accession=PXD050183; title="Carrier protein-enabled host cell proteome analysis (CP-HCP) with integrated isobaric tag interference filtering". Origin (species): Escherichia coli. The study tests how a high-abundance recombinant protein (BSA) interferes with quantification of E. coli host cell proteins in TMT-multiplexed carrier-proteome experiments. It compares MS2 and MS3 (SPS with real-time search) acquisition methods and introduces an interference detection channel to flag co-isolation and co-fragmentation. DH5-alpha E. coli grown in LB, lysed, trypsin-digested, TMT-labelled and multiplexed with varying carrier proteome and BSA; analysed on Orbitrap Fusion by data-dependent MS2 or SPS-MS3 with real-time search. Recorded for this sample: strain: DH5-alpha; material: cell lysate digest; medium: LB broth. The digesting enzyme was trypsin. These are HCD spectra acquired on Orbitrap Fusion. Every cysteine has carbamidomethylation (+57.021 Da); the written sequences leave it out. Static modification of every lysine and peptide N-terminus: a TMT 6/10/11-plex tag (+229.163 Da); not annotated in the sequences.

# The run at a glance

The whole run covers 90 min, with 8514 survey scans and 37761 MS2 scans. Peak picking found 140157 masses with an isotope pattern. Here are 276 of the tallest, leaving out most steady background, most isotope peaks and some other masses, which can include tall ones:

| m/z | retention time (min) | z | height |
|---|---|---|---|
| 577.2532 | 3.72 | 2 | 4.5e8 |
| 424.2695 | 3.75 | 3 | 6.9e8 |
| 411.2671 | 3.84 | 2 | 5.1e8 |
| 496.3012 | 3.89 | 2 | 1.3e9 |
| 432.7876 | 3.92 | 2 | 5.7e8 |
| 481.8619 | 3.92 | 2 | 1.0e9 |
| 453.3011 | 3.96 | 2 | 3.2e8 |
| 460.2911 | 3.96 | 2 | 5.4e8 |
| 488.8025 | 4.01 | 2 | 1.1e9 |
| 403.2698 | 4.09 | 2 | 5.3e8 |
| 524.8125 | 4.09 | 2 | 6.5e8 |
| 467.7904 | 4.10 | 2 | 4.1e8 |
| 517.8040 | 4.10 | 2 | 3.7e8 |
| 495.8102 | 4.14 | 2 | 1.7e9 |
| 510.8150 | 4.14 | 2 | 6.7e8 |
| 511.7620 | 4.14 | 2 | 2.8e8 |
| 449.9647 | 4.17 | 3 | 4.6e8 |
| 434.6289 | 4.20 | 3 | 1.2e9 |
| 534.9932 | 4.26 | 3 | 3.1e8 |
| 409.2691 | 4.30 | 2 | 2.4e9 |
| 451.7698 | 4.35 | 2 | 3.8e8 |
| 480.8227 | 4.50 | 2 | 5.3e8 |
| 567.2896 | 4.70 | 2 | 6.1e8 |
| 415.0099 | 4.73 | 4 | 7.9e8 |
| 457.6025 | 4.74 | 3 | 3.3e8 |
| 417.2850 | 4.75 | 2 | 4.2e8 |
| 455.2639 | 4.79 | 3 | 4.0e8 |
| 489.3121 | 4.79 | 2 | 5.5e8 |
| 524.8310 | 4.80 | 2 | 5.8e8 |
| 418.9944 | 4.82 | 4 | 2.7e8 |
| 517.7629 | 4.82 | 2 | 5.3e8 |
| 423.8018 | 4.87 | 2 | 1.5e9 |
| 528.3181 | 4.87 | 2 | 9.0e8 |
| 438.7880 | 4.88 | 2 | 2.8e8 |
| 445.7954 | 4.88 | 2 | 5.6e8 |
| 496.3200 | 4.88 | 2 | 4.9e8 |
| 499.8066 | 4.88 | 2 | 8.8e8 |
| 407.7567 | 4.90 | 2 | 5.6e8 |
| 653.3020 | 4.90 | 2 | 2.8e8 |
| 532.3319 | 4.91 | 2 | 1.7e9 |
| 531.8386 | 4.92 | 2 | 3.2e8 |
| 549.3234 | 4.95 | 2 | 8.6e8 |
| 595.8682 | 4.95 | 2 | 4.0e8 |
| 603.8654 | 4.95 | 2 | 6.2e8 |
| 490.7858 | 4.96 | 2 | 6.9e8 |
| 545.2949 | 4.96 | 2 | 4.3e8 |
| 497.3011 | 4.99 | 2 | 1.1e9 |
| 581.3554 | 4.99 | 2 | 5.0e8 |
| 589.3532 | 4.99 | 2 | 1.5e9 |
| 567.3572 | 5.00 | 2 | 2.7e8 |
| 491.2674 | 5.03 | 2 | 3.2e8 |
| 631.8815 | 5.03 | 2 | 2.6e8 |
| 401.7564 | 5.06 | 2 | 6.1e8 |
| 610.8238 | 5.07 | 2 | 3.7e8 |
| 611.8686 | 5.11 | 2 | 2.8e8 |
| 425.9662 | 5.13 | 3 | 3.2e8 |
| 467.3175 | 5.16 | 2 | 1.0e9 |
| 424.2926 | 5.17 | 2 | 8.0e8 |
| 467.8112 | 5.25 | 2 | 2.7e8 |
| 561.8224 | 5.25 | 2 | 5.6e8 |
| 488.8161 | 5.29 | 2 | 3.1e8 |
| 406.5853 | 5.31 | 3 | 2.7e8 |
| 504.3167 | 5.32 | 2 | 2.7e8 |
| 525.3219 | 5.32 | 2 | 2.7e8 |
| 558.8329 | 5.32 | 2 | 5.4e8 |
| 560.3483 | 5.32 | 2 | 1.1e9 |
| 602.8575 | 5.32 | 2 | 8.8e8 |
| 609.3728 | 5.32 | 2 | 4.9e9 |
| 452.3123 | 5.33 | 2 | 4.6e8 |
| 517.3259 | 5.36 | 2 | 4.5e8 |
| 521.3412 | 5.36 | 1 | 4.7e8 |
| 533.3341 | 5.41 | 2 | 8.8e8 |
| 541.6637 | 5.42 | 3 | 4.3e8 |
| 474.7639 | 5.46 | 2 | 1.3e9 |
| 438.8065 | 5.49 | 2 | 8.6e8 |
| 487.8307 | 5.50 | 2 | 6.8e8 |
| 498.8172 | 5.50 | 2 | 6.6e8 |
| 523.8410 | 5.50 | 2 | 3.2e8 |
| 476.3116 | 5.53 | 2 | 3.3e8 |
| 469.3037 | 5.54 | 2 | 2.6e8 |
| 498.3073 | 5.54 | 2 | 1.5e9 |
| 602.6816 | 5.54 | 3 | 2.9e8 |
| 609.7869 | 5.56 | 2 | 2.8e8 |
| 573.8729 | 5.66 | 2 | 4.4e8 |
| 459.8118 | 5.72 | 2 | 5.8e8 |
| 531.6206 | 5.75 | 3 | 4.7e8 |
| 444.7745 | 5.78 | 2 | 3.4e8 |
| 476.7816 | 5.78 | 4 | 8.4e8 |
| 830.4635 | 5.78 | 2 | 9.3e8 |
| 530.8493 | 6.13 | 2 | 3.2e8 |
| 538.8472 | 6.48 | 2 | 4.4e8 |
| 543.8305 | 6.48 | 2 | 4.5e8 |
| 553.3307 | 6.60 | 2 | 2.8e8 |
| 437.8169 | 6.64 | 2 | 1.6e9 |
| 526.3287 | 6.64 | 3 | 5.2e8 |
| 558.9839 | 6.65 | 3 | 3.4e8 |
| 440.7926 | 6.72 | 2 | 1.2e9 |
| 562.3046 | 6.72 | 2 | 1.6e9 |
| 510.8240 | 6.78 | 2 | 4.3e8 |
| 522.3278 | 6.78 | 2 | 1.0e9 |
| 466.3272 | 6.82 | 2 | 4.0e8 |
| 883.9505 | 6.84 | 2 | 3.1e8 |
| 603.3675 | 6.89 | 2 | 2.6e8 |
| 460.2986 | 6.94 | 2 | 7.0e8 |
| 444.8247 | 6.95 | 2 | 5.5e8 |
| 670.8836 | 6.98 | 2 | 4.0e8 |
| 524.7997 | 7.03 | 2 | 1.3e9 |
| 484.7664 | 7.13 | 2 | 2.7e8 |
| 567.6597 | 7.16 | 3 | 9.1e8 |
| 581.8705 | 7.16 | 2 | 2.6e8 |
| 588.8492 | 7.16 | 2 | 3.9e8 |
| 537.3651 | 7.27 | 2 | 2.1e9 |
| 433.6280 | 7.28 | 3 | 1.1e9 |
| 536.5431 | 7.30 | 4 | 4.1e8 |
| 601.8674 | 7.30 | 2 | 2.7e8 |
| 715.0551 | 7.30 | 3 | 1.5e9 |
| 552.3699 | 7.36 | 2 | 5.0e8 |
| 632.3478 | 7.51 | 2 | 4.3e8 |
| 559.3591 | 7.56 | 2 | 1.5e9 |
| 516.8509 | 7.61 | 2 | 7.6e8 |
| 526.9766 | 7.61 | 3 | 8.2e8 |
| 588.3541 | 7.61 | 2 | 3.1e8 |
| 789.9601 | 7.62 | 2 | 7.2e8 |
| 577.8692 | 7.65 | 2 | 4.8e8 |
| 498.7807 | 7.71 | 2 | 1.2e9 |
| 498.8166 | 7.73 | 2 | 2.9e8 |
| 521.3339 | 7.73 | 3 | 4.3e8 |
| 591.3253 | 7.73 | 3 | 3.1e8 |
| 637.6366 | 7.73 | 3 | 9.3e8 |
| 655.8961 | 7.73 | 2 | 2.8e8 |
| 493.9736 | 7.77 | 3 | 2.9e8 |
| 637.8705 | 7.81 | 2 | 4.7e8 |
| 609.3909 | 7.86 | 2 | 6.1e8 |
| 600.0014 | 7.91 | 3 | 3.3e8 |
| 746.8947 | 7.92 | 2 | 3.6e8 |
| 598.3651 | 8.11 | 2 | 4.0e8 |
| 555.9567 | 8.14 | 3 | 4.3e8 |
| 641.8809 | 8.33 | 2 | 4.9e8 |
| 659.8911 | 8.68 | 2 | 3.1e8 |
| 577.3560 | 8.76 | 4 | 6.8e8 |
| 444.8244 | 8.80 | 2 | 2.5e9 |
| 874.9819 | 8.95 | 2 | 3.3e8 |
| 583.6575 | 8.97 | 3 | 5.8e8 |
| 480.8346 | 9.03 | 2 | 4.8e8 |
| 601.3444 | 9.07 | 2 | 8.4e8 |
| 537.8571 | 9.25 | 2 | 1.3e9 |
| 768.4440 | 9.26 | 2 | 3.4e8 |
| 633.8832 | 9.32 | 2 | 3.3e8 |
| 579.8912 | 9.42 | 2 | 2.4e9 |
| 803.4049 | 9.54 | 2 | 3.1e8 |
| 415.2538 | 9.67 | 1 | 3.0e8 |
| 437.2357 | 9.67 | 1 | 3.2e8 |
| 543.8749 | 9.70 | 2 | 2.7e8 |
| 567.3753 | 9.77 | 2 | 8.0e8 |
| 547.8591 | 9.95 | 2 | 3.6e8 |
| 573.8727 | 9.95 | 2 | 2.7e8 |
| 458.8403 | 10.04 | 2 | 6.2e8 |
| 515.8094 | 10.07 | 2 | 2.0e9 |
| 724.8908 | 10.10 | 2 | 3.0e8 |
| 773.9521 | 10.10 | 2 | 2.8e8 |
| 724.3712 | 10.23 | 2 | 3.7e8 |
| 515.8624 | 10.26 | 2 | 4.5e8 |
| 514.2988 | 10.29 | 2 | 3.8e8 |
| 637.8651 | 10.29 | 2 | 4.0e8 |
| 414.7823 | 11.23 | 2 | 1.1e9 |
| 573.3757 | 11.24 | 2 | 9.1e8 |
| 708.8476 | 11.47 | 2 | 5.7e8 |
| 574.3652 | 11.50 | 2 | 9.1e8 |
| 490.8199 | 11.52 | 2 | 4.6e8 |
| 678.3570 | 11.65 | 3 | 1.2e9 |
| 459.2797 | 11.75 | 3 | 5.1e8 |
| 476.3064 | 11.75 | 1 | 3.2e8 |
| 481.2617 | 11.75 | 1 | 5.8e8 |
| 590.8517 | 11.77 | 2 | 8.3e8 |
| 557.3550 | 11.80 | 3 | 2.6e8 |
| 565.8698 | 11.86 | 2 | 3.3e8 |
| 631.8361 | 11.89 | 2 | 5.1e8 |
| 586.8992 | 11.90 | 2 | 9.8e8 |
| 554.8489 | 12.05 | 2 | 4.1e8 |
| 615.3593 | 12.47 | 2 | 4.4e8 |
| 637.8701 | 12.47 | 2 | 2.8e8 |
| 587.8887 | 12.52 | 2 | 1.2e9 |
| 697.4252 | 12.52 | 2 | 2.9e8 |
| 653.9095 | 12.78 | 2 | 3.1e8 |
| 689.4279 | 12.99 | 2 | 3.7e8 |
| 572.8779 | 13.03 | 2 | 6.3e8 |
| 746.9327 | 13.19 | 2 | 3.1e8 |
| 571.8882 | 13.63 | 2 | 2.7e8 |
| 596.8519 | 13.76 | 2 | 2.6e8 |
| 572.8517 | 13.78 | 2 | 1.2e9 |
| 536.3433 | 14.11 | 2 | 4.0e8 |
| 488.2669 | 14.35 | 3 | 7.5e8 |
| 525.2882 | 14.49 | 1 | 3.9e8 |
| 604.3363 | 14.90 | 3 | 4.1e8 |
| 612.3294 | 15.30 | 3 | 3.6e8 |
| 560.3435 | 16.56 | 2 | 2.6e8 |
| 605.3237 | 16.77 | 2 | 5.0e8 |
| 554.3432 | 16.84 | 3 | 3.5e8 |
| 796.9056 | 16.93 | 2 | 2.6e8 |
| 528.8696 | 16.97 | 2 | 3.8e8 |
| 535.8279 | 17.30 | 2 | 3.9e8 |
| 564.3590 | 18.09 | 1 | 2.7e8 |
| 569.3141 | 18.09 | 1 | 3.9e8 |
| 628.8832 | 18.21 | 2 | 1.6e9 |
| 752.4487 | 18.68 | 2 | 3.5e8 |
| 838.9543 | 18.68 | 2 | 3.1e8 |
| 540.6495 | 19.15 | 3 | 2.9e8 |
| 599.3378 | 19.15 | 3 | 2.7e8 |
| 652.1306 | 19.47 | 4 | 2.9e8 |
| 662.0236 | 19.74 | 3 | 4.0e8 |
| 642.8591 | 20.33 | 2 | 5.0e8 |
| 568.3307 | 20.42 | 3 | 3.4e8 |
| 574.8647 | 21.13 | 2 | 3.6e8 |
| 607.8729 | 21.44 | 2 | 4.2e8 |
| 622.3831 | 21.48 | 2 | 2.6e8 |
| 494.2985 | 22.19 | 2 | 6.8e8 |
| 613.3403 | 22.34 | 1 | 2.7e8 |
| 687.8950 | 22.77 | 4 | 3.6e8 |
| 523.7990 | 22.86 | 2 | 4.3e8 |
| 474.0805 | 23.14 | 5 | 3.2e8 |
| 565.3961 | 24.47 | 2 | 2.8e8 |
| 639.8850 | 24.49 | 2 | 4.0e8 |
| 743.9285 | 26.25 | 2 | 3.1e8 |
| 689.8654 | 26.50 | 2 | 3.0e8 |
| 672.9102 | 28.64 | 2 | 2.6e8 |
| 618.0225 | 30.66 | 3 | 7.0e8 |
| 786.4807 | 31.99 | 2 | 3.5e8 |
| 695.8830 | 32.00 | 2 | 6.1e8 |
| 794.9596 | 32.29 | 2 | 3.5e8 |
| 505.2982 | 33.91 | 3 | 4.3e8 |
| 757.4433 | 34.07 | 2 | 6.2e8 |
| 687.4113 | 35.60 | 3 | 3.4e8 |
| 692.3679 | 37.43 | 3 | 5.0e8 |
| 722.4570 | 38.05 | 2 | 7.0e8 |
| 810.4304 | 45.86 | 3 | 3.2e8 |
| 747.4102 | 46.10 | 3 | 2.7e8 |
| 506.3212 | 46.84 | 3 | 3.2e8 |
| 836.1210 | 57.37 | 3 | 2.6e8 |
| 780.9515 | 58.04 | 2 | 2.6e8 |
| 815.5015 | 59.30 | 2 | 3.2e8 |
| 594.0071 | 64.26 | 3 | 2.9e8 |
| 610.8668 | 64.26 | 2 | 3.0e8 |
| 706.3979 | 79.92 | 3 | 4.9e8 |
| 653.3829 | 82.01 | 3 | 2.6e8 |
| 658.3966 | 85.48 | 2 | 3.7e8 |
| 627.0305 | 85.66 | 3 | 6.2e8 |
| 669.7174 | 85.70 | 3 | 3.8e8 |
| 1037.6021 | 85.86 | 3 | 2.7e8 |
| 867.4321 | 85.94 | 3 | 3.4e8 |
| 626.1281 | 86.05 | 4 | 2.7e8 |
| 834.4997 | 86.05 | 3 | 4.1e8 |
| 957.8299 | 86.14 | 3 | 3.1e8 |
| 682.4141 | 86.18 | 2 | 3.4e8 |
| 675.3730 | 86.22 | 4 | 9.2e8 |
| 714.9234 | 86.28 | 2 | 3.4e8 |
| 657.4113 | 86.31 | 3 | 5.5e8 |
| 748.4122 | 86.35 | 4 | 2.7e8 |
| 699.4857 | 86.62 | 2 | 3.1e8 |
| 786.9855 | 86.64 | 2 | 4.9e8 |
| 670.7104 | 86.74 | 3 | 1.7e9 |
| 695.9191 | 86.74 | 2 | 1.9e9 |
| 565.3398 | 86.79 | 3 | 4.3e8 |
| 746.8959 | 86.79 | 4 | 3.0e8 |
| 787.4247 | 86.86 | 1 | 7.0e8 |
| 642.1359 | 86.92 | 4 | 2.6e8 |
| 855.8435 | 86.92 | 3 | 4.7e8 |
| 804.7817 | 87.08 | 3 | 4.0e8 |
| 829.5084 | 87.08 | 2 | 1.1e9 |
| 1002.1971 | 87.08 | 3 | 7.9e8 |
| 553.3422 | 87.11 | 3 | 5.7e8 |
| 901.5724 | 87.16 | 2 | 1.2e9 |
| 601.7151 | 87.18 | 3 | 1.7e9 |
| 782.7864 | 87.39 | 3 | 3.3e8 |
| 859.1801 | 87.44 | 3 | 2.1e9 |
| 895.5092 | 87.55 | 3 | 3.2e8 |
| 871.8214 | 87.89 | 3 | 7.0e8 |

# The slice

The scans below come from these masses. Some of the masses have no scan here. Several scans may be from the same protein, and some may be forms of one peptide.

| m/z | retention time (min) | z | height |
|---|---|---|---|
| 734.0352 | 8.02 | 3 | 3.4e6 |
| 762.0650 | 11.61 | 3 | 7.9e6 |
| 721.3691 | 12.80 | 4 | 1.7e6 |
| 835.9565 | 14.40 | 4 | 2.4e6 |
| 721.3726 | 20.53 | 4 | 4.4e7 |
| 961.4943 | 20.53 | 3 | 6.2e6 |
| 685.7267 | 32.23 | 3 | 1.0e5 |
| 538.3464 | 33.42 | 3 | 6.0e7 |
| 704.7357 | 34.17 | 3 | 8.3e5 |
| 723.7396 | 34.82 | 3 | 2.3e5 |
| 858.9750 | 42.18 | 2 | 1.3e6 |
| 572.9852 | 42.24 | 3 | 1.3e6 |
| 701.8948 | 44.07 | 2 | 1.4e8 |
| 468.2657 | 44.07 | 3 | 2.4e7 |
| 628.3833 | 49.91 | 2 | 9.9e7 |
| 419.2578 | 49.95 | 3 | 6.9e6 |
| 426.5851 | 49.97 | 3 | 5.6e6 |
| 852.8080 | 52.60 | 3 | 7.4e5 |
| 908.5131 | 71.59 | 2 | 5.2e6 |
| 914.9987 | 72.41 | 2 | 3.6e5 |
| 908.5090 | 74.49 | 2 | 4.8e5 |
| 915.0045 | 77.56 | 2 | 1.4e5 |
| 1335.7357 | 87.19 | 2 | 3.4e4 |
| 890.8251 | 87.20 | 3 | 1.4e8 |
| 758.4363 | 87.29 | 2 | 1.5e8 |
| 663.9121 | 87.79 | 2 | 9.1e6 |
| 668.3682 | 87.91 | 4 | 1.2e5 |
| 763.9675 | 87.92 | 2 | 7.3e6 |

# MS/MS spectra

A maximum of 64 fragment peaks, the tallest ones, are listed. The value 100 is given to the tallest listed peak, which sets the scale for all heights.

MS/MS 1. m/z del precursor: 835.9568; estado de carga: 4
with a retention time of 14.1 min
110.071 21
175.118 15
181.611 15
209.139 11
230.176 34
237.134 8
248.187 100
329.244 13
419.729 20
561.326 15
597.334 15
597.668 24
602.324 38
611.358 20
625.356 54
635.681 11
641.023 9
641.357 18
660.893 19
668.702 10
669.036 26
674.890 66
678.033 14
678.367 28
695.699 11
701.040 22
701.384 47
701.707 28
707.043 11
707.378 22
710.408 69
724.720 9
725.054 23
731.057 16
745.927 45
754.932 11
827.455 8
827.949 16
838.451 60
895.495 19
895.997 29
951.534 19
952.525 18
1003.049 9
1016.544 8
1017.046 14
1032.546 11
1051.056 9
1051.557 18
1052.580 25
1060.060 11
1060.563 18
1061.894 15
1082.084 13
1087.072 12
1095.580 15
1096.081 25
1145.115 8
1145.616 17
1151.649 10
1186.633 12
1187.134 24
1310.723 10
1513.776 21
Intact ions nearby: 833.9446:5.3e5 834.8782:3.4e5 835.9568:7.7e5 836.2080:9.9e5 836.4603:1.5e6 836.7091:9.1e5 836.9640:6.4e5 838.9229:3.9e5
Top candidate: TKHSQVFSTAEDNQSAVTIHVLQGER - high
Annotation:
y7 838.451
y6 701.384
y5 602.324
b12++ 13C 895.997
b14+++ 13C 678.367
y9 1052.580
b16++ 13C 1096.081
b18-H2O++ 13C 1187.134
b15+++ 13C 707.378
imm(H) 110.071
y7++ 419.729
b12++ 895.495
y8 951.534
b15-H2O++ 13C 1051.557
b15++ 13C 1060.563
b17++ 13C 1145.616
b16++ 1095.580
y1 175.118
b14++ 13C 1017.046
b14+++ 678.033
b18-H2O++ 1186.633
b15+++ 707.043
b15++ 1060.060
y10 1151.649
b15-H2O++ 1051.056
b17++ 1145.115
b14++ 1016.544

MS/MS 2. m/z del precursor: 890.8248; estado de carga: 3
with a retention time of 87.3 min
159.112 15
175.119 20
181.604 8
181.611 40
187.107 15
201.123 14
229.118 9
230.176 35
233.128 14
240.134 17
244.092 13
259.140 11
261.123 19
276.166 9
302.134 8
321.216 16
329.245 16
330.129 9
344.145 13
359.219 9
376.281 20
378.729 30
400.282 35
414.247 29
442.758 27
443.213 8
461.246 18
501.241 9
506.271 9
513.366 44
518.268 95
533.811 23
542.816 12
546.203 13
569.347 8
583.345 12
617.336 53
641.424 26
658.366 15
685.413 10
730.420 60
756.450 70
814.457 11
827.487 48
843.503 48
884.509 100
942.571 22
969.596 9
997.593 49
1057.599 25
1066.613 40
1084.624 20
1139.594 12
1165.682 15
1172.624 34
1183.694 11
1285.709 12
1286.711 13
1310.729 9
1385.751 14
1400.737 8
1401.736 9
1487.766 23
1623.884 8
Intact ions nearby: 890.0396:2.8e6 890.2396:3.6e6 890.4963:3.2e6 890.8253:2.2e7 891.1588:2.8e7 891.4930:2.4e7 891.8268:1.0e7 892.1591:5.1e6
Top candidate: VALQDAGLSVSDIDDVILVGGQTR - very high
Annotation:
b7 884.509
y5 518.268
b5 756.450
y7 730.420
y6 617.336
b8 997.593
y8 843.503
b6 827.487
b3 513.366
b9-H2O 1066.613
y11 1172.624
b4 641.424
y10 1057.599
y14 1487.766
y9 942.571
y1 175.119
b9 1084.624
y4 461.246
b10-H2O 1165.682
internal SV-CO 159.112
internal SV 187.107
b12 1385.751
internal LS 201.123
internal QD 244.092
y12 13C 1286.711
internal DID 344.145
y12 1285.709
y2-NH3 259.140
b10 1183.694
a8 969.596
internal DI 229.118
y13 13C 1401.736
y2 276.166
y5-NH3 501.241
internal DDV 330.129
y13 1400.737
internal IDDV 443.213
internal VSD 302.134

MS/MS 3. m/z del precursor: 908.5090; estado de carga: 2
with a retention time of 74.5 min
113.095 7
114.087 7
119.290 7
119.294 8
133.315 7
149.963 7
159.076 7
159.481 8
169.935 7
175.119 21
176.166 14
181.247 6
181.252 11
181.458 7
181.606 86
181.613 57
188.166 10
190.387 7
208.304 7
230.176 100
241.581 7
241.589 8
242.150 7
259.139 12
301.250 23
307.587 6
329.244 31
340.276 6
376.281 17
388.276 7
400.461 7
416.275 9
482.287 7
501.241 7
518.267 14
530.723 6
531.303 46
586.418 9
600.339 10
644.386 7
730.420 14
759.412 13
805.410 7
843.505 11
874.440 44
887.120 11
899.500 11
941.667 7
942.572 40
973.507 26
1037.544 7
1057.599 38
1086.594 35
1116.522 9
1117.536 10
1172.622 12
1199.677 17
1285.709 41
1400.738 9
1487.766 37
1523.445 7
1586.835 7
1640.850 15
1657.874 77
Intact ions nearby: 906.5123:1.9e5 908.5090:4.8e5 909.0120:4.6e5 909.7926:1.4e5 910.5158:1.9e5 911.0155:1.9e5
Against scan 2, the neutral mass is about 854.45 Da lighter. Shared peaks include scan 2's y7, y8, y9, y10, y11, y12, y13 and y14. Shifted by that mass: scan 2's b10 to 329.244 (b1 here), b12 to 531.303 (b3 here).
Top candidate: VSDIDDVILVGGQTR - very high
Annotation:
b3 531.303
b6 874.440
y12 1285.709
y9 942.572
y10 1057.599
y14 1487.766
b8 1086.594
b1 329.244
b7 973.507
a1 301.250
y1 175.119
b9 1199.677
y7 730.420
y5 518.267
b5 759.412
y2-NH3 259.139
y11 1172.622
precursor-H2O++ 899.500
y8 843.505
y13 1400.738
b2 416.275
a2 388.276
b4 644.386
y5-NH3 501.241

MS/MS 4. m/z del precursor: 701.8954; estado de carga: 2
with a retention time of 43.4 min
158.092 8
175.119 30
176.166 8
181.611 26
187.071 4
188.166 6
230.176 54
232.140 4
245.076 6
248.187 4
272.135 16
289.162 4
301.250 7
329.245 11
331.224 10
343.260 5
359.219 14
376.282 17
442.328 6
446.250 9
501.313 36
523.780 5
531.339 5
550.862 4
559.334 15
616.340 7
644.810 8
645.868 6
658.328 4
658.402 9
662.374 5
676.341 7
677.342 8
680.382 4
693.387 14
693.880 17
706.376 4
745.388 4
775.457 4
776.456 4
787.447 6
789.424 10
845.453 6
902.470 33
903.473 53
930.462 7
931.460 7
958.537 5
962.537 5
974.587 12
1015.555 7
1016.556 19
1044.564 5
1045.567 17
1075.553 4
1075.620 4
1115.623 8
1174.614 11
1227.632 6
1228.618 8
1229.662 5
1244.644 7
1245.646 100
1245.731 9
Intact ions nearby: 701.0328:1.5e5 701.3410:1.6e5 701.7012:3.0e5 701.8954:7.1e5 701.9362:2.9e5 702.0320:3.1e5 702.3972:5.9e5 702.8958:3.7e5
Top candidate: ESLVEDLVNR - very high
Annotation:
y4 501.313
b6 902.470
y1 175.119
y2-NH3 272.135
b3 559.334
b1 359.219
precursor-NH3++ 693.387
a1 331.224
b2 446.250
b4 658.402
y1-NH3 158.092
b7 1015.555
y5 616.340
b5 787.447
a3 531.339
y9 1044.564
y2 289.162
y6 745.388

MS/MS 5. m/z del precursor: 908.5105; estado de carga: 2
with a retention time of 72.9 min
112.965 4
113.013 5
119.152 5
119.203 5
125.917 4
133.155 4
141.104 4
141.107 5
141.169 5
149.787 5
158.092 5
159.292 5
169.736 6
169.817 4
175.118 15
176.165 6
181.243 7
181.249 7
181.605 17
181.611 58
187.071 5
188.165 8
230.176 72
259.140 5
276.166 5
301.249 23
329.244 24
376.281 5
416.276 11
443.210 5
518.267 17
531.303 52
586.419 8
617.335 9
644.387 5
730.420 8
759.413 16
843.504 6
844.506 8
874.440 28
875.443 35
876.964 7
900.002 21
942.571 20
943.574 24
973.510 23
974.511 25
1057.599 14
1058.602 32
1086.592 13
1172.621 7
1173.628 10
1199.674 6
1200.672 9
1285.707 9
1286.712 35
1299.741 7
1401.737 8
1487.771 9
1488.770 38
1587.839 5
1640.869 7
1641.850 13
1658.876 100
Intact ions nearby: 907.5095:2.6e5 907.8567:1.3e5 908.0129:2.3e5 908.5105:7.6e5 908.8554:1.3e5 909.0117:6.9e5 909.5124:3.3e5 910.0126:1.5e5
Same precursor as scan 3, but 2 min earlier. Recurring here: scan 3's y5, y7, y8, y9, y10, y11, y12 and y14.
Top candidate: VSDIDDVILVGGQTR - very high
Annotation:
b3 531.303
b6 874.440
b7 13C 974.511
b1 329.244
a1 301.249
b7 973.510
precursor-NH3++ 900.002
y9 942.571
y5 518.267
b5 759.413
y1 175.118
y10 1057.599
b8 1086.592
b2 416.276
y11 13C 1173.628
y14 1487.771
y12 1285.707
y6 617.335
y7 730.420
y11 1172.621
y8 843.504
b9 1199.674
internal IDDV 443.210
y2-NH3 259.140
b4 644.387
y2 276.166
y1-NH3 158.092

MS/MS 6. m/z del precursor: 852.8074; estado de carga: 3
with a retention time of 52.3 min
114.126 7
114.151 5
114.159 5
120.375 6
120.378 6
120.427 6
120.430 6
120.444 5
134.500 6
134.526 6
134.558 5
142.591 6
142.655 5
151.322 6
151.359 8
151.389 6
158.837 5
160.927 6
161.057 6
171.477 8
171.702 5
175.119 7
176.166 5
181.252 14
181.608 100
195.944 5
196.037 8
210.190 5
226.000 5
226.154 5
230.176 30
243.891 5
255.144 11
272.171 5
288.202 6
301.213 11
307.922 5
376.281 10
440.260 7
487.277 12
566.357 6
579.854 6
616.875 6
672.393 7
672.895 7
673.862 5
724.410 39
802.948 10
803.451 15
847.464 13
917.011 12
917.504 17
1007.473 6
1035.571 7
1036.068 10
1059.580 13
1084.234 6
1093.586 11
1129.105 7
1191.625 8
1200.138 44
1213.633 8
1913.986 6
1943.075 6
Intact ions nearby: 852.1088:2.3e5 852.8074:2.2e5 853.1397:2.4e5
Top candidate: AADNKSLGQFNLDGINPAPR - high
Annotation:
y7 724.410
b13++ 13C 917.504
b11++ 13C 803.451
b13++ 917.011
b3 487.277
b1 301.213
y2-NH3 255.144
y17++ 13C 1036.068
b11++ 802.948
b19++ 1191.625
y11 1213.633
y1 175.119
b9++ 13C 672.895
b9++ 672.393
y17++ 1035.571
y4 440.260
b7++ 579.854
y2 272.171

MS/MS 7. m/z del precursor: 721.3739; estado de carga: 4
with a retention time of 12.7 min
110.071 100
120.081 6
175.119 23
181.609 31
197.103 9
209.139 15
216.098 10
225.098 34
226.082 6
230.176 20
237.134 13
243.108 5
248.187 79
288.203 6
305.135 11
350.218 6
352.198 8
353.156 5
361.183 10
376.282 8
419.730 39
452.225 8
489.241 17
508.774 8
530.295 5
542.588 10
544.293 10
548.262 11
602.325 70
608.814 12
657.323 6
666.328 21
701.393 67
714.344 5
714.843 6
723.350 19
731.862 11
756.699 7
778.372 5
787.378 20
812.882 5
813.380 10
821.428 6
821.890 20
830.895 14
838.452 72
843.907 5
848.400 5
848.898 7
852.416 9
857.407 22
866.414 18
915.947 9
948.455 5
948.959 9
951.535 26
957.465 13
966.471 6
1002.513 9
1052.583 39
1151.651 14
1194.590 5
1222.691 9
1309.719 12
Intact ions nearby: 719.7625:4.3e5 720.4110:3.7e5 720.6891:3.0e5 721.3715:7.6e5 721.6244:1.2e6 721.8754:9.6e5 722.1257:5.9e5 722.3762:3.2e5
Relative to scan 1, the neutral mass is about 458.33 Da lighter. The peaks in common include scan 1's y1, y5, y6, y7, y7++, y8, y9 and y10. Moved by the same mass, divided by the ion's charge: scan 1's b12++ to 666.328 (b10++ here), b14++ to 787.378 (b12++ here), b15++ to 830.895 (b13++ here), b16++ to 866.414 (b14++ here), b17++ to 915.947 (b15++ here).
Top candidate: HSQVFSTAEDNQSAVTIHVLQGER - very high
Annotation:
imm(H) 110.071
y7 838.452
y5 602.325
y6 701.393
y9 1052.583
y7++ 419.730
y8 951.535
y1 175.119
b14-H2O++ 857.407
b10++ 666.328
b12++ 787.378
b13-H2O++ 821.890
b11++ 723.350
b14++ 866.414
y4 489.241
internal HV-CO 209.139
b13++ 830.895
y10 1151.651
b16-H2O++ 957.465
internal HV 237.134
b9++ 608.814
y12 1309.719
y3 361.183
b8++ 544.293
internal SQ 216.098
b15++ 915.947
y11 1222.691
internal TIH 352.198
b7++ 508.774
b11-NH3++ 714.843
internal IHV 350.218
b10-H2O++ 657.323
imm(F) 120.081
b16++ 966.471
y7-NH3 821.428
b11-H2O++ 714.344
b12-H2O++ 778.372
internal NQ 243.108

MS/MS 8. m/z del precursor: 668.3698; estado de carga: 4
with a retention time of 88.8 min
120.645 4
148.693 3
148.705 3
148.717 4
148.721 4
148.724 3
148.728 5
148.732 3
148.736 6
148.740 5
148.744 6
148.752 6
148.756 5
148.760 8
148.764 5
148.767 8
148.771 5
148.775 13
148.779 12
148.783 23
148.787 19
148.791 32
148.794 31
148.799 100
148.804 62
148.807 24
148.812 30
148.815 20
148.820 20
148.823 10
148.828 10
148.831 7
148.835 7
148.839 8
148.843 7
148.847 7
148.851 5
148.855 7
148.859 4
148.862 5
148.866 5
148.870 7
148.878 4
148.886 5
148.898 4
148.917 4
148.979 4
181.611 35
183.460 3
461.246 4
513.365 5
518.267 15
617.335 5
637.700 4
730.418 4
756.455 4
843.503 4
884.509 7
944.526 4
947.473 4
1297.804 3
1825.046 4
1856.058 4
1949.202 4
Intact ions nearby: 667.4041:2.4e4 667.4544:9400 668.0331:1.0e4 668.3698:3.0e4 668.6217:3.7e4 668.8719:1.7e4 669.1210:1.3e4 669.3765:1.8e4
Same neutral mass as scan 2, in a different charge state, but 2 min later. Shared peaks include that scan's b3, b5, b7, y4, y5, y6, y7 and y8.
Top candidate: VALQDAGLSVSDIDDVILVGGQTR - high
Annotation:
y5 518.267
b7 884.509
y6 617.335
b3 513.365
y8 843.503
y7 730.418
y4 461.246
b5 756.455

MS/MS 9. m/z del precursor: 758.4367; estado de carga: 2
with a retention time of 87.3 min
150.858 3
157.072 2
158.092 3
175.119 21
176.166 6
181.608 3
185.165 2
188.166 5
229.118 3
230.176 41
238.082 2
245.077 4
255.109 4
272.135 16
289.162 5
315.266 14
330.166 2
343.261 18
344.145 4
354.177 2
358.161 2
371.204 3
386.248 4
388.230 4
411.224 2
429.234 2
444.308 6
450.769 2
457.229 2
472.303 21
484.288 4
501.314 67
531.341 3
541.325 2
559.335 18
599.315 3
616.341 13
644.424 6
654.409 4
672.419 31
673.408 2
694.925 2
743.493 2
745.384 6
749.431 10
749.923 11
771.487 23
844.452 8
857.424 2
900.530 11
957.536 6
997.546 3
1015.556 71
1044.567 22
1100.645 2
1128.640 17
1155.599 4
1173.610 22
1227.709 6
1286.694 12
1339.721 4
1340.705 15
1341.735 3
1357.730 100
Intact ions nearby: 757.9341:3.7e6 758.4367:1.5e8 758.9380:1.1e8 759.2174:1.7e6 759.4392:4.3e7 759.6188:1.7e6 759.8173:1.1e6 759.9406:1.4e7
Relative to scan 4, the neutral mass is about 113.08 Da heavier. Recurring here: that scan's y1, y2, y4, y5, y6 and y9. Shifted by that mass: scan 4's b1 to 472.303 (b2 here), b2 to 559.335 (b3 here), b3 to 672.419 (b4 here), b4 to 771.487 (b5 here), b5 to 900.530 (b6 here).
Top candidate: LESLVEDLVNR - very high
Annotation:
b7 1015.556
y4 501.314
b4 672.419
b5 771.487
y10 1173.610
y9 1044.567
y1 175.119
b2 472.303
b1 343.261
b3 559.335
b8 1128.640
y2-NH3 272.135
y5 616.341
b6 900.530
precursor-NH3++ 749.923
precursor-H2O++ 749.431
y7 844.452
b9 1227.709
a2 444.308
y8 957.536
y6 745.384
y2 289.162
internal VED 344.145
y3 388.230
y4-NH3 484.288
internal ED 245.077
b4-H2O 654.409
y10-H2O 1155.599
b10 1341.735
y3-NH3 371.204
y1-NH3 158.092
a3 531.341
b7-H2O 997.546
internal VE 229.118
y5-NH3 599.315
internal LVED 457.229
internal ESLV 429.234
a8 1100.645
b3-H2O 541.325
internal ESL 330.166
internal EDL 358.161

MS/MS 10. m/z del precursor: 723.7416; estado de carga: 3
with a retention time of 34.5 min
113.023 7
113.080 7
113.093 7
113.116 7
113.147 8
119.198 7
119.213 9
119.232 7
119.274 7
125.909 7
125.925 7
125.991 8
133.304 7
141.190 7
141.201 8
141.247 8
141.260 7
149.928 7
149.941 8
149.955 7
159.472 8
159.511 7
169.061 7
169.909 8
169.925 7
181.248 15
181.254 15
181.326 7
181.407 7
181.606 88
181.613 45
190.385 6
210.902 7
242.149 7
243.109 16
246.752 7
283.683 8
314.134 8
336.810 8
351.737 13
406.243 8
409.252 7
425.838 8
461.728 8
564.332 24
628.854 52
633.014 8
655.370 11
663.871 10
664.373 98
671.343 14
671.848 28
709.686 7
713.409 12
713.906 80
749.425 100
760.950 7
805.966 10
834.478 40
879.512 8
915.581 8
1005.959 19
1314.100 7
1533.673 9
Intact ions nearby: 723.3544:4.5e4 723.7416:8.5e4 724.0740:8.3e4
Top candidate: KDVNPDEAVAIGAAVQGG - very high
Annotation:
b10++ 749.425
b8++ 664.373
b9++ 713.906
b7++ 628.854
b12++ 834.478
b6++ 564.332
b2++ 351.737
b8-H2O++ 655.370
b11++ 805.966
b4 915.581

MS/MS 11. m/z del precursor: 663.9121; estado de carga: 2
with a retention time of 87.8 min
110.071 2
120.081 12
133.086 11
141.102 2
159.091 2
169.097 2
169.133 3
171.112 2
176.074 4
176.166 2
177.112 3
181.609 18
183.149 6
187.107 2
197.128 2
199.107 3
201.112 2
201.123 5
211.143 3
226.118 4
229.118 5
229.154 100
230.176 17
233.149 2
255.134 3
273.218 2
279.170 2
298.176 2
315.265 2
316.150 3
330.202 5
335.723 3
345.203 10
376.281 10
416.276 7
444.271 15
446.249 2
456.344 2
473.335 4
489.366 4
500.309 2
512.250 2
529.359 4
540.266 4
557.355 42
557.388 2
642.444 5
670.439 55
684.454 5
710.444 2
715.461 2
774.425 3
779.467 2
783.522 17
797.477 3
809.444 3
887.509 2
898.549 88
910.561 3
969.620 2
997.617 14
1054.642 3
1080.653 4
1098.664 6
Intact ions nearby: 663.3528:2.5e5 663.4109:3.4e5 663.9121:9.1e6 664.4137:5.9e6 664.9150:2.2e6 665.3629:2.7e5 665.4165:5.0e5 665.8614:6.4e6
Top candidate: DVLLLDVTPL - very high
Annotation:
y2 229.154
b6 898.549
b4 670.439
b3 557.355
b5 783.522
b2 444.271
b7 997.617
b1 345.203
a2 416.276
b8 1098.664
y3 330.202
internal LD 229.118
a4 642.444
internal VT 201.123
b8-H2O 1080.653
a3 529.359
internal DVT 316.150
internal TP 199.107
y2-H2O 211.143
a7 969.620
internal TP-CO 171.112
internal VTP 298.176

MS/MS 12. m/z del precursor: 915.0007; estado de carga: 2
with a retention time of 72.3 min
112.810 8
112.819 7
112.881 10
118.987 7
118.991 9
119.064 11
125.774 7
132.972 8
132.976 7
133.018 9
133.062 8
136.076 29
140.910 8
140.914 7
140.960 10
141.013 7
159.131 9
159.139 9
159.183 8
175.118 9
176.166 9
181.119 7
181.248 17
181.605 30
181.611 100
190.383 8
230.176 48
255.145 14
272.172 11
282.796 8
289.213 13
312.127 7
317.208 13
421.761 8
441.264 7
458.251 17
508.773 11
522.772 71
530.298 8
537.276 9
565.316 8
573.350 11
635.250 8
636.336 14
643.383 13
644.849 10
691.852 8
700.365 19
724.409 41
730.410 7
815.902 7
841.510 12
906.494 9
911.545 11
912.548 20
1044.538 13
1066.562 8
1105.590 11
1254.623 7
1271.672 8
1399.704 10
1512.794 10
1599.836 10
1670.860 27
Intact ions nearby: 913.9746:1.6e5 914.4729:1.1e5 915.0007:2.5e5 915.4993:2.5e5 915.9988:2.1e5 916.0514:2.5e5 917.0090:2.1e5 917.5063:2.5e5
Top candidate: SLGQ[Deamidated]FNLDGINPAPR - low or SLGQFN[Deamidated]LDGINPAPR - very low
The doubt is over which residue is modified.
Annotation, taking the likeliest candidate:
y7 724.409
y13++ 700.365
y2-NH3 255.145
a1 289.213
b1 317.208
y2 272.172
b8 1105.590
y14 1512.794
y13 1399.704
y5-NH3 537.276
precursor-NH3++ 906.494
y1 175.118
y13-NH3++ 691.852
y10 1066.562

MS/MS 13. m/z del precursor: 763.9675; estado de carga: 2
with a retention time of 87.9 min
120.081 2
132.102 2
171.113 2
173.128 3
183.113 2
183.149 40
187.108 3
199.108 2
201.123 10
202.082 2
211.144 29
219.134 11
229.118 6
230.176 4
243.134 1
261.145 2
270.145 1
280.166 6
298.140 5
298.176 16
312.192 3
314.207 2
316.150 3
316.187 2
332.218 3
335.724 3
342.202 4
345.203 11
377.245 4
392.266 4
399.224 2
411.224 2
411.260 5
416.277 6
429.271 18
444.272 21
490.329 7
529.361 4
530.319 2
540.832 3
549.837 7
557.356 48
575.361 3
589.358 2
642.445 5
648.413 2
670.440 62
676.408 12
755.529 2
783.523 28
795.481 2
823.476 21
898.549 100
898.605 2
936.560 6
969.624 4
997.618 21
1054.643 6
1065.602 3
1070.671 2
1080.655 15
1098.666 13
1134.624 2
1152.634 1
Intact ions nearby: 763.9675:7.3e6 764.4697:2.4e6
Relative to scan 11, this peptide measures about 200.11 Da heavier. Shared peaks include that scan's b1, b2, b3, b4, b5, b6, b7 and b8. Moved by the same mass: scan 11's y2 to 429.271 (y4 here), y3 to 530.319 (y5 here).
Top candidate: DVLLLDVTPLSL - very high
Annotation:
b6 898.549
b4 670.440
b3 557.356
internal PL-CO 183.149
internal PL 211.144
b5 783.523
b7 997.618
b2 444.272
y4 429.271
internal VTP 298.176
b8-H2O 1080.655
b8 1098.666
y2 219.134
b1 345.203
y2-H2O 201.123
internal VTP-H2O 280.166
a2 416.277
internal LD 229.118
internal DVT-H2O 298.140
y4-H2O 411.260
a4 642.445
internal LLD 342.202
a7 969.624
a3 529.361
internal DVT 316.150
internal TPL 312.192
y3 332.218
a5 755.529
y3-H2O 314.207
internal TP 199.108
a8 1070.671
y5 530.319
y1 132.102
internal TPLS 399.224
internal TP-CO 171.113

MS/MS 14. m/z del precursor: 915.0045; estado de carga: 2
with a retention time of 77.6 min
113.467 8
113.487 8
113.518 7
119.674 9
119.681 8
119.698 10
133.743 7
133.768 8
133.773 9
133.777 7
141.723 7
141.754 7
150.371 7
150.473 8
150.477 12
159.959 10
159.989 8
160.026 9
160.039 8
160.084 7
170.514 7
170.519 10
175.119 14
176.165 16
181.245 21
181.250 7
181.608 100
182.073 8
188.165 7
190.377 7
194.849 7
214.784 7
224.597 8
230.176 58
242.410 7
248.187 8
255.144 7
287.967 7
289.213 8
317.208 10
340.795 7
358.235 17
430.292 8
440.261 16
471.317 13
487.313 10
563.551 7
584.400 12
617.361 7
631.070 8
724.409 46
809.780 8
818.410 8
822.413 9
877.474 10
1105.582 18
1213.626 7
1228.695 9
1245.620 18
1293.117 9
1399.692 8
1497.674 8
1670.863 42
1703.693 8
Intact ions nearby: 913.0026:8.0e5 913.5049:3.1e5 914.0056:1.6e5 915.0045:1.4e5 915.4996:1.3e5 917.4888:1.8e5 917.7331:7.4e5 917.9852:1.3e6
Compared with scan 6, the neutral mass is about 727.41 Da lighter. Shared peaks include scan 6's y1, y4, y7 and y11.
Top candidate: SLGQ[Deamidated]FNLDGINPAPR - moderate or SLGQFN[Deamidated]LDGINPAPR - very low or SLGQFNLDGINPAPR isolated at M+1 - very low
Annotation, taking the likeliest candidate:
y7 724.409
b8 1105.582
y4 440.261
y1 175.119
b1 317.208
b6 877.474
b3 487.313
y8-NH3 822.413
y13 1399.692
b2 430.292
a1 289.213
y2-NH3 255.144
y11 1213.626

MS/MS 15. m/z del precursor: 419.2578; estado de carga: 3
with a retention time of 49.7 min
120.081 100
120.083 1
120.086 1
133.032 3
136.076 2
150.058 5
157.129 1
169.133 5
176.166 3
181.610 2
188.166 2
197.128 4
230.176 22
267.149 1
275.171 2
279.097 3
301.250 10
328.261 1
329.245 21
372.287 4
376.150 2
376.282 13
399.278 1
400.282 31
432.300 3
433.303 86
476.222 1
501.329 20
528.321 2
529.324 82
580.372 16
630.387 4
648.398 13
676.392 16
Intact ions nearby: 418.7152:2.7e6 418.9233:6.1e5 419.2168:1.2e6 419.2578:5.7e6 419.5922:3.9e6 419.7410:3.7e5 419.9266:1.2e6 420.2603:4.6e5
Top candidate: VAEFFGK - very high
Annotation:
imm(F) 120.081
y2 433.303
b3 529.324
b2 400.282
b1 329.245
a3 501.329
y3 580.372
b4 676.392
a4 648.398
y1 376.282
a1 301.250
a2 372.287

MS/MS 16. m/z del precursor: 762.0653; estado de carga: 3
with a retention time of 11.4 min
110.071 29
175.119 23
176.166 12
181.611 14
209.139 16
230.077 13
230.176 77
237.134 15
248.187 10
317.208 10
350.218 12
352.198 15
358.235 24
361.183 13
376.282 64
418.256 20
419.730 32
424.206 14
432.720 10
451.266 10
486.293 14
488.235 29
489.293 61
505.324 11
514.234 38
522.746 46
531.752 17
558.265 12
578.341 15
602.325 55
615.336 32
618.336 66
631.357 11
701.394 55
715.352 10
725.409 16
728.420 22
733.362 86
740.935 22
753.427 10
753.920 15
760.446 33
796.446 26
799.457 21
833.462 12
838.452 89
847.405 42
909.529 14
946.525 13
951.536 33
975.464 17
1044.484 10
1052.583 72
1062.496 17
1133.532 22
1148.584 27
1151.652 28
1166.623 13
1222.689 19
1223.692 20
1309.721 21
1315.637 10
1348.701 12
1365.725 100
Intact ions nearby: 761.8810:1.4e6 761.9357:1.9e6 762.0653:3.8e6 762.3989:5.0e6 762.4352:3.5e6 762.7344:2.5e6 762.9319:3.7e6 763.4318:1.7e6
Against scan 7, the neutral mass is about 598.29 Da lighter. Recurring here: scan 7's y6, y7, y7++, y8, y9, y10, y11 and y12.
Top candidate: STAEDNQSAVTIHVLQGER - very high
Annotation:
y7 838.452
b5 733.362
y9 1052.583
b4 618.336
y6 701.394
y5 602.325
b6 847.405
y8 951.536
y7++ 419.730
imm(H) 110.071
y10 1151.652
y1 175.119
b9 1133.532
y12 1309.721
y11 13C 1223.692
y11 1222.689
b7 975.464
b8 1062.496
internal HV-CO 209.139
internal TIH 352.198
internal HV 237.134
y3 361.183
internal DN 230.077
internal IHV 350.218
b8-H2O 1044.484
internal VTIH 451.266
b11-H2O 1315.637
b5-H2O 715.352

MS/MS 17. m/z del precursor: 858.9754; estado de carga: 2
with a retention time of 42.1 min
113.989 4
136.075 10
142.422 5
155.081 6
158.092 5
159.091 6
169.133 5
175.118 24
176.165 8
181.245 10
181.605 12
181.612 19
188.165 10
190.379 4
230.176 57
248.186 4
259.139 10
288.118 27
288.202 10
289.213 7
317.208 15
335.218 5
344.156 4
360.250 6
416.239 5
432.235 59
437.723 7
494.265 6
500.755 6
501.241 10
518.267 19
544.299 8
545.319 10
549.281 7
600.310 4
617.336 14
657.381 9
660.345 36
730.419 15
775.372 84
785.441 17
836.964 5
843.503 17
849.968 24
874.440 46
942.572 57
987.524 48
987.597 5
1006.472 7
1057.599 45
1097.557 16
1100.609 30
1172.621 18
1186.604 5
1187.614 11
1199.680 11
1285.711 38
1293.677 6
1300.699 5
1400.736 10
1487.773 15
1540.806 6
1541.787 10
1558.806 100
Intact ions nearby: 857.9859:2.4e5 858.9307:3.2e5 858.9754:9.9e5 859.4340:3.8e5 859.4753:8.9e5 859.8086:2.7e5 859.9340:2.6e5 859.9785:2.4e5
Compared with scan 3, this peptide measures about 99.07 Da lighter. The peaks in common include scan 3's y5, y7, y8, y9, y10, y11, y12 and y13. Shifted by that mass: that scan's b2 to 317.208 (b1 here), b3 to 432.235 (b2 here), b4 to 545.319 (b3 here), b5 to 660.345 (b4 here), b6 to 775.372 (b5 here).
Top candidate: SDIDDVILVGGQTR - very high
Annotation:
b5 775.372
b2 432.235
y9 942.572
b7 987.524
b6 874.440
y10 1057.599
y12 1285.711
b4 660.345
b8 1100.609
precursor-H2O++ 849.968
y1 175.118
y5 518.267
y11 1172.621
y8 843.503
b1 317.208
y7 730.419
y6 617.336
b9 1199.680
y5-NH3 501.241
y2-NH3 259.139
b3 545.319
y13 1400.736
a1 289.213
y1-NH3 158.092
y6-NH3 600.310
internal GGQT 344.156

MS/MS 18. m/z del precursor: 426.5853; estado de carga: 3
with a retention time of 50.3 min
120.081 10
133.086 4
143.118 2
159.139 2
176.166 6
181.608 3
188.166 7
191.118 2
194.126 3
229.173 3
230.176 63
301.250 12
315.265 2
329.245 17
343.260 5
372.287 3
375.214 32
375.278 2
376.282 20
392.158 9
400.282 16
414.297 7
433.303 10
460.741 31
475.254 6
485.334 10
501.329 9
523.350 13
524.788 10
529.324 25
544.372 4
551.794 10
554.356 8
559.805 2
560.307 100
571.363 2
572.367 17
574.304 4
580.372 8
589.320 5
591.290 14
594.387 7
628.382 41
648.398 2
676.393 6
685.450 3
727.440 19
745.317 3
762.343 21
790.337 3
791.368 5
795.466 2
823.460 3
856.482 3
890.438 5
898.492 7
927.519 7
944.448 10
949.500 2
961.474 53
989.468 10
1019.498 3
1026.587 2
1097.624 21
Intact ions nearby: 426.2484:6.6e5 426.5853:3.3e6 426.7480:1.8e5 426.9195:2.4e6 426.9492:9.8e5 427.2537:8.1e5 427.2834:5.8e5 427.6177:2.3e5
Top candidate: VAEFFGK with a sodium ion in place of a proton (+21.982 Da); the site is not settled - low
Annotation:
y1 376.282
y4 727.440
b1 329.245
b2 400.282
a1 301.250
imm(F) 120.081
y2 433.303
y3 580.372
y6++ 475.254
a2 372.287
y6 949.500

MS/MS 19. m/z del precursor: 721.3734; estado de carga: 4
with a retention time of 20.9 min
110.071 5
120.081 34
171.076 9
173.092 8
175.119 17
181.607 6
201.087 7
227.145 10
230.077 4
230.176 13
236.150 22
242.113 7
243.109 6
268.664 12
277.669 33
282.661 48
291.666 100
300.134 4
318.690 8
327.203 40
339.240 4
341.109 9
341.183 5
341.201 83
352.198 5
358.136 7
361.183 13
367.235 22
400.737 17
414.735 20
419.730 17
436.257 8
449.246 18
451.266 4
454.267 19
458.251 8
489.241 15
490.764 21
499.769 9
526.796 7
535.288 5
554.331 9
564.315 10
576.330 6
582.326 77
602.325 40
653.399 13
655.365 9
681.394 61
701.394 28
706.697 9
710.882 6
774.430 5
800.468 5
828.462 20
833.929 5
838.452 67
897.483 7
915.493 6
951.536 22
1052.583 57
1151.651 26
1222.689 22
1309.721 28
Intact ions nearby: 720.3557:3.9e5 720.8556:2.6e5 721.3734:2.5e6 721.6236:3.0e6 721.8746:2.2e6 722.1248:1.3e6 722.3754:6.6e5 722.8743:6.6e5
The same precursor as scan 7, but 8 min later. The peaks in common include that scan's y6, y7, y7++, y8, y9, y10, y11 and y12.
Top candidate: HSQVFSTAEDNQSAVTIHVLQGER - very high
Annotation:
b3++ 291.666
b4++ 341.201
y7 838.452
b4 681.394
y9 1052.583
b3-H2O++ 282.661
y5 602.325
imm(F) 120.081
y6 701.394
y12 1309.721
y10 1151.651
y11 1222.689
y8 951.536
b5 828.462
b5++ 414.735
b6-H2O++ 449.246
y1 175.119
y7++ 419.730
y4 489.241
y3 361.183
y12++ 655.365
b7-H2O++ 499.769
b6++ 458.251
internal TA 173.092
b6-H2O 897.483
internal AE 201.087
internal DNQ 358.136
y9++ 526.796
y10++ 576.330
internal NQ 243.109
y13-NH3++ 710.882
b6 915.493
imm(H) 110.071
b8-H2O++ 535.288
internal TIH 352.198
y15++ 833.929
internal DN 230.077
internal VTIH 451.266

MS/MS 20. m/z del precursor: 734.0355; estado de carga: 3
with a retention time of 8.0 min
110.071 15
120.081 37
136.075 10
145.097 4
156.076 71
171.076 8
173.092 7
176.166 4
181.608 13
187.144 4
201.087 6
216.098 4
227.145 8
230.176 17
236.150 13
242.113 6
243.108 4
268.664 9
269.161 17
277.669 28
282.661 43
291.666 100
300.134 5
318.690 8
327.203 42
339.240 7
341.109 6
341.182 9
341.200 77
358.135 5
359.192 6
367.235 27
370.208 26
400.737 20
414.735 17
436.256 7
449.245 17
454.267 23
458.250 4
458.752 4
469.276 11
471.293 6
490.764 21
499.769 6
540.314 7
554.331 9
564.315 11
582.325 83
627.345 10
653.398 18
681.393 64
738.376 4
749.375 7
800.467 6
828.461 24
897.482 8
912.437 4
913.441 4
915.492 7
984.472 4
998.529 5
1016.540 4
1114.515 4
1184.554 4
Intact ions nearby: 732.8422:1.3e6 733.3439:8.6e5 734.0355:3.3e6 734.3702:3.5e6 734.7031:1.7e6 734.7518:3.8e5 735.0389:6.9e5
Relative to scan 19, the neutral mass is about 682.38 Da lighter. Recurring here: that scan's b3++, b4, b4++, b5, b5++, b6 and b6++. Shifted by that mass: that scan's y7 to 156.076 (y1 here), y8 to 269.161 (y2 here), y9 to 370.208 (y3 here), y10 to 469.276 (y4 here), y11 to 540.314 (y5 here).
Top candidate: HSQVFSTAEDNQSAVTIH - very high
Annotation:
b3++ 291.666
b3 582.325
b4++ 341.200
y1 156.076
b4 681.393
b3-H2O++ 282.661
imm(F) 120.081
b1 367.235
y3 370.208
b5 828.461
b2 454.267
a4 653.398
b6-H2O++ 449.245
y2 269.161
b5++ 414.735
imm(H) 110.071
y4 469.276
b3-H2O 564.315
y6 627.345
a3 554.331
b6-H2O 897.482
b6 915.492
y5 540.314
b2-H2O 436.256
a1 339.240
internal TA 173.092
a5 800.467
internal AE 201.087
b7-H2O++ 499.769
internal SAVT 359.192
b7-H2O 998.529
internal DNQ 358.135
internal NQ 243.108
internal TA-CO 145.097
b6++ 13C 458.752
y7-NH3 738.376
internal SQ 216.098
y11 1184.554
b7 1016.540
y9 984.472
b6++ 458.250

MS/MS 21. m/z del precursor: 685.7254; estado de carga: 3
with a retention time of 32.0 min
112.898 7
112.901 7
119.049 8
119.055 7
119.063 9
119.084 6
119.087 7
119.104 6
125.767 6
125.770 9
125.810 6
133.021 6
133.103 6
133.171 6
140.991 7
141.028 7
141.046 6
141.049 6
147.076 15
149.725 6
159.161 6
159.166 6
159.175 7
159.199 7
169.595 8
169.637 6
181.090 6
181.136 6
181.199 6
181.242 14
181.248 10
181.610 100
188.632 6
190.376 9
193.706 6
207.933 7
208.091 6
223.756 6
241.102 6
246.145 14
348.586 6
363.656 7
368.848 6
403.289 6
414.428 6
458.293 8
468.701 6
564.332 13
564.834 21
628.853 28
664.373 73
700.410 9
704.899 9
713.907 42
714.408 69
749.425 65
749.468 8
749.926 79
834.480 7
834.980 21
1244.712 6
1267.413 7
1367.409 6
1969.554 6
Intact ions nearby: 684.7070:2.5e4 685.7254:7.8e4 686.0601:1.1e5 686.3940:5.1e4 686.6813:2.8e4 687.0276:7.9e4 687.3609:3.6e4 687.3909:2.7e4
Relative to scan 10, the neutral mass is about 114.05 Da lighter. Recurring here: that scan's b6++, b7++, b8++, b9++, b10++ and b12++.
Top candidate: KDVNPDEAVAIGAAVQ - very high
Annotation:
b10++ 13C 749.926
b8++ 664.373
b9++ 13C 714.408
b10++ 749.425
b9++ 713.907
b7++ 628.853
y1 147.076
y2 246.145
b6++ 564.332
b9-H2O++ 704.899
b4++ 458.293
b12++ 834.480

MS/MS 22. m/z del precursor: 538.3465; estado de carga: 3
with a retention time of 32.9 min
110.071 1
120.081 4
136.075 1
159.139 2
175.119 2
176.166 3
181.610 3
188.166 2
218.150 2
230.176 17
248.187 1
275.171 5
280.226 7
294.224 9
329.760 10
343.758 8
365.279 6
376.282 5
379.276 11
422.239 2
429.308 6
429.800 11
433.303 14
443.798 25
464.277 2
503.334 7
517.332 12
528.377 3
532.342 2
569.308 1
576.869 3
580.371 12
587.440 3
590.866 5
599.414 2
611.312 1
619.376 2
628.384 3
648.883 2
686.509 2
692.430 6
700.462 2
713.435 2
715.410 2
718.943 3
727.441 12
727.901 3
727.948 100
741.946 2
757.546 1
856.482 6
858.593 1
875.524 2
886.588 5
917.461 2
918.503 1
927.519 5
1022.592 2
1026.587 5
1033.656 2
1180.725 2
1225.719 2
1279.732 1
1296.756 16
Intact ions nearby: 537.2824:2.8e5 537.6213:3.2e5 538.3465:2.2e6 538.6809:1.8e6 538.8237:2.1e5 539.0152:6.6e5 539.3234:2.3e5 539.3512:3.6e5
Against scan 15, this peptide measures about 357.27 Da heavier. Shared peaks include that scan's y1, y2 and y3. Moved by the same mass: scan 15's b1 to 686.509 (b2 here), b2 to 757.546 (b3 here), b3 to 886.588 (b4 here), b4 to 1033.656 (b5 here).
Top candidate: KVAEFFGK - very high
Annotation:
b4++ 443.798
y2 433.303
y3 580.371
b5++ 517.332
y4 727.441
b3++ 379.276
b1++ 294.224
b2++ 343.758
y5 856.482
y6 927.519
y1 376.282
b6++ 590.866
y7 1026.587
b4 886.588
imm(F) 120.081
b1 587.440
b5 1033.656
precursor-H2O+++ 532.342
b7++ 619.376
b6 1180.725
b2 686.509
b3 757.546
a4 858.593

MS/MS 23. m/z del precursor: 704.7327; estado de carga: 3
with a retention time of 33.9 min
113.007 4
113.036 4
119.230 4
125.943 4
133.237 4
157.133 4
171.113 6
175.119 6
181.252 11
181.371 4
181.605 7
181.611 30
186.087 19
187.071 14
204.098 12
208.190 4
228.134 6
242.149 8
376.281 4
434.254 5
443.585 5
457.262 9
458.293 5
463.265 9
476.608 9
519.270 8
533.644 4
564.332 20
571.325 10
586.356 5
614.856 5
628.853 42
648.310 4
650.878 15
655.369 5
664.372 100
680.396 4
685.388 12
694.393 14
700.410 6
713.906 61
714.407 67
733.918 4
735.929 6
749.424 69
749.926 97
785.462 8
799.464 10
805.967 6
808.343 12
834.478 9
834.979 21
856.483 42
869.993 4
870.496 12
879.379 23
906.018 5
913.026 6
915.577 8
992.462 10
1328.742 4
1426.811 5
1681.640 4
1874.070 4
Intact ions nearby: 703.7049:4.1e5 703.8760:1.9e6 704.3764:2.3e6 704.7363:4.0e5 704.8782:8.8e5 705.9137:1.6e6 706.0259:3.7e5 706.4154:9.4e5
Against scan 21, this peptide measures about 57.02 Da heavier. Shared peaks include scan 21's b4++, b6++, b7++, b8++, b9++, b10++ and b12++. Moved by the same mass: scan 21's y1 to 204.098 (y2 here).
Top candidate: KDVNPDEAVAIGAAVQG - very high
Annotation:
b8++ 664.372
b10++ 13C 749.926
b10++ 749.424
b9++ 13C 714.407
b9++ 713.906
b7++ 628.853
y10 856.483
b6++ 564.332
y2-H2O 186.087
y2-NH3 187.071
y2 204.098
b12++ 834.478
y9 785.462
internal AVA 242.149
b4 915.577
internal VQ 228.134
b11++ 805.967
internal AV 171.113
b4++ 458.293
b9 1426.811
b8-H2O++ 655.369
b13++ 869.993

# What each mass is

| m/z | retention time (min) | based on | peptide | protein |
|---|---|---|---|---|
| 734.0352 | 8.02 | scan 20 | HSQVFSTAEDNQSAVTIH | dnaK |
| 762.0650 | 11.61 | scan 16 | STAEDNQSAVTIHVLQGER | dnaK |
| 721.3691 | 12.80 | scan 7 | HSQVFSTAEDNQSAVTIHVLQGER | dnaK |
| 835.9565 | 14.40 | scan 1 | TKHSQVFSTAEDNQSAVTIHVLQGER | dnaK |
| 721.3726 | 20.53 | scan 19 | HSQVFSTAEDNQSAVTIHVLQGER | dnaK |
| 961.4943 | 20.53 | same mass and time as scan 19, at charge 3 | HSQVFSTAEDNQSAVTIHVLQGER | dnaK |
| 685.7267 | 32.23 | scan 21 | KDVNPDEAVAIGAAVQ | dnaK |
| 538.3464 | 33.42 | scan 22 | KVAEFFGK | dnaK |
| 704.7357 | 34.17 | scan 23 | KDVNPDEAVAIGAAVQG | dnaK |
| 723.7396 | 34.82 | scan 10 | KDVNPDEAVAIGAAVQGG | dnaK |
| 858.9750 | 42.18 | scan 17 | SDIDDVILVGGQTR | dnaK |
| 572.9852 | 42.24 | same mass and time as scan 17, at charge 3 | SDIDDVILVGGQTR | dnaK |
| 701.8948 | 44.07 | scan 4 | ESLVEDLVNR | dnaK |
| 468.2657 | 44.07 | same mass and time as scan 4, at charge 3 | ESLVEDLVNR | dnaK |
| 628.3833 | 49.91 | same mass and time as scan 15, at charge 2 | VAEFFGK | dnaK |
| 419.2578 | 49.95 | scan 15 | VAEFFGK | dnaK |
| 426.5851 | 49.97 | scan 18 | VAEFFGK with a sodium ion in place of a proton (+21.982 Da) (unlocalised) (only a guess) | dnaK, if the peptide is right |
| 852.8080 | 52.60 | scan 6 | AADNKSLGQFNLDGINPAPR | dnaK |
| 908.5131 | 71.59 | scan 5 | VSDIDDVILVGGQTR | dnaK |
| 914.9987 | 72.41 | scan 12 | SLGQ[Deamidated]FNLDGINPAPR (only a guess) | dnaK, if the peptide is right |
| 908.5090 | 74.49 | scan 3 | VSDIDDVILVGGQTR | dnaK |
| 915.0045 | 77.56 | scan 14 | SLGQ[Deamidated]FNLDGINPAPR (modification uncertain) | dnaK |
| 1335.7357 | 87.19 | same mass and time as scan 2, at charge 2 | VALQDAGLSVSDIDDVILVGGQTR | dnaK |
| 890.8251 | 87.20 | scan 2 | VALQDAGLSVSDIDDVILVGGQTR | dnaK |
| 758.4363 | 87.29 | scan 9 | LESLVEDLVNR | dnaK |
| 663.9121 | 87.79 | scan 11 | DVLLLDVTPL | dnaK |
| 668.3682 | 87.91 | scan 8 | VALQDAGLSVSDIDDVILVGGQTR | dnaK |
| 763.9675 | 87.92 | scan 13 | DVLLLDVTPLSL | dnaK |

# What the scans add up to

- Scans 1, 2, 3, 4, 5, 6, 7, 8, 9, 10, 11, 13, 14, 15, 16, 17, 19, 20, 21, 22 and 23: 18 peptides of Chaperone protein DnaK (dnaK, P0A6Z0). These scans cover residues 305-315, 322-345, 352-359, 363-380, 388-399, 420-445 and 448-467 of its 638 residues. Scans 12 and 18 may belong here too.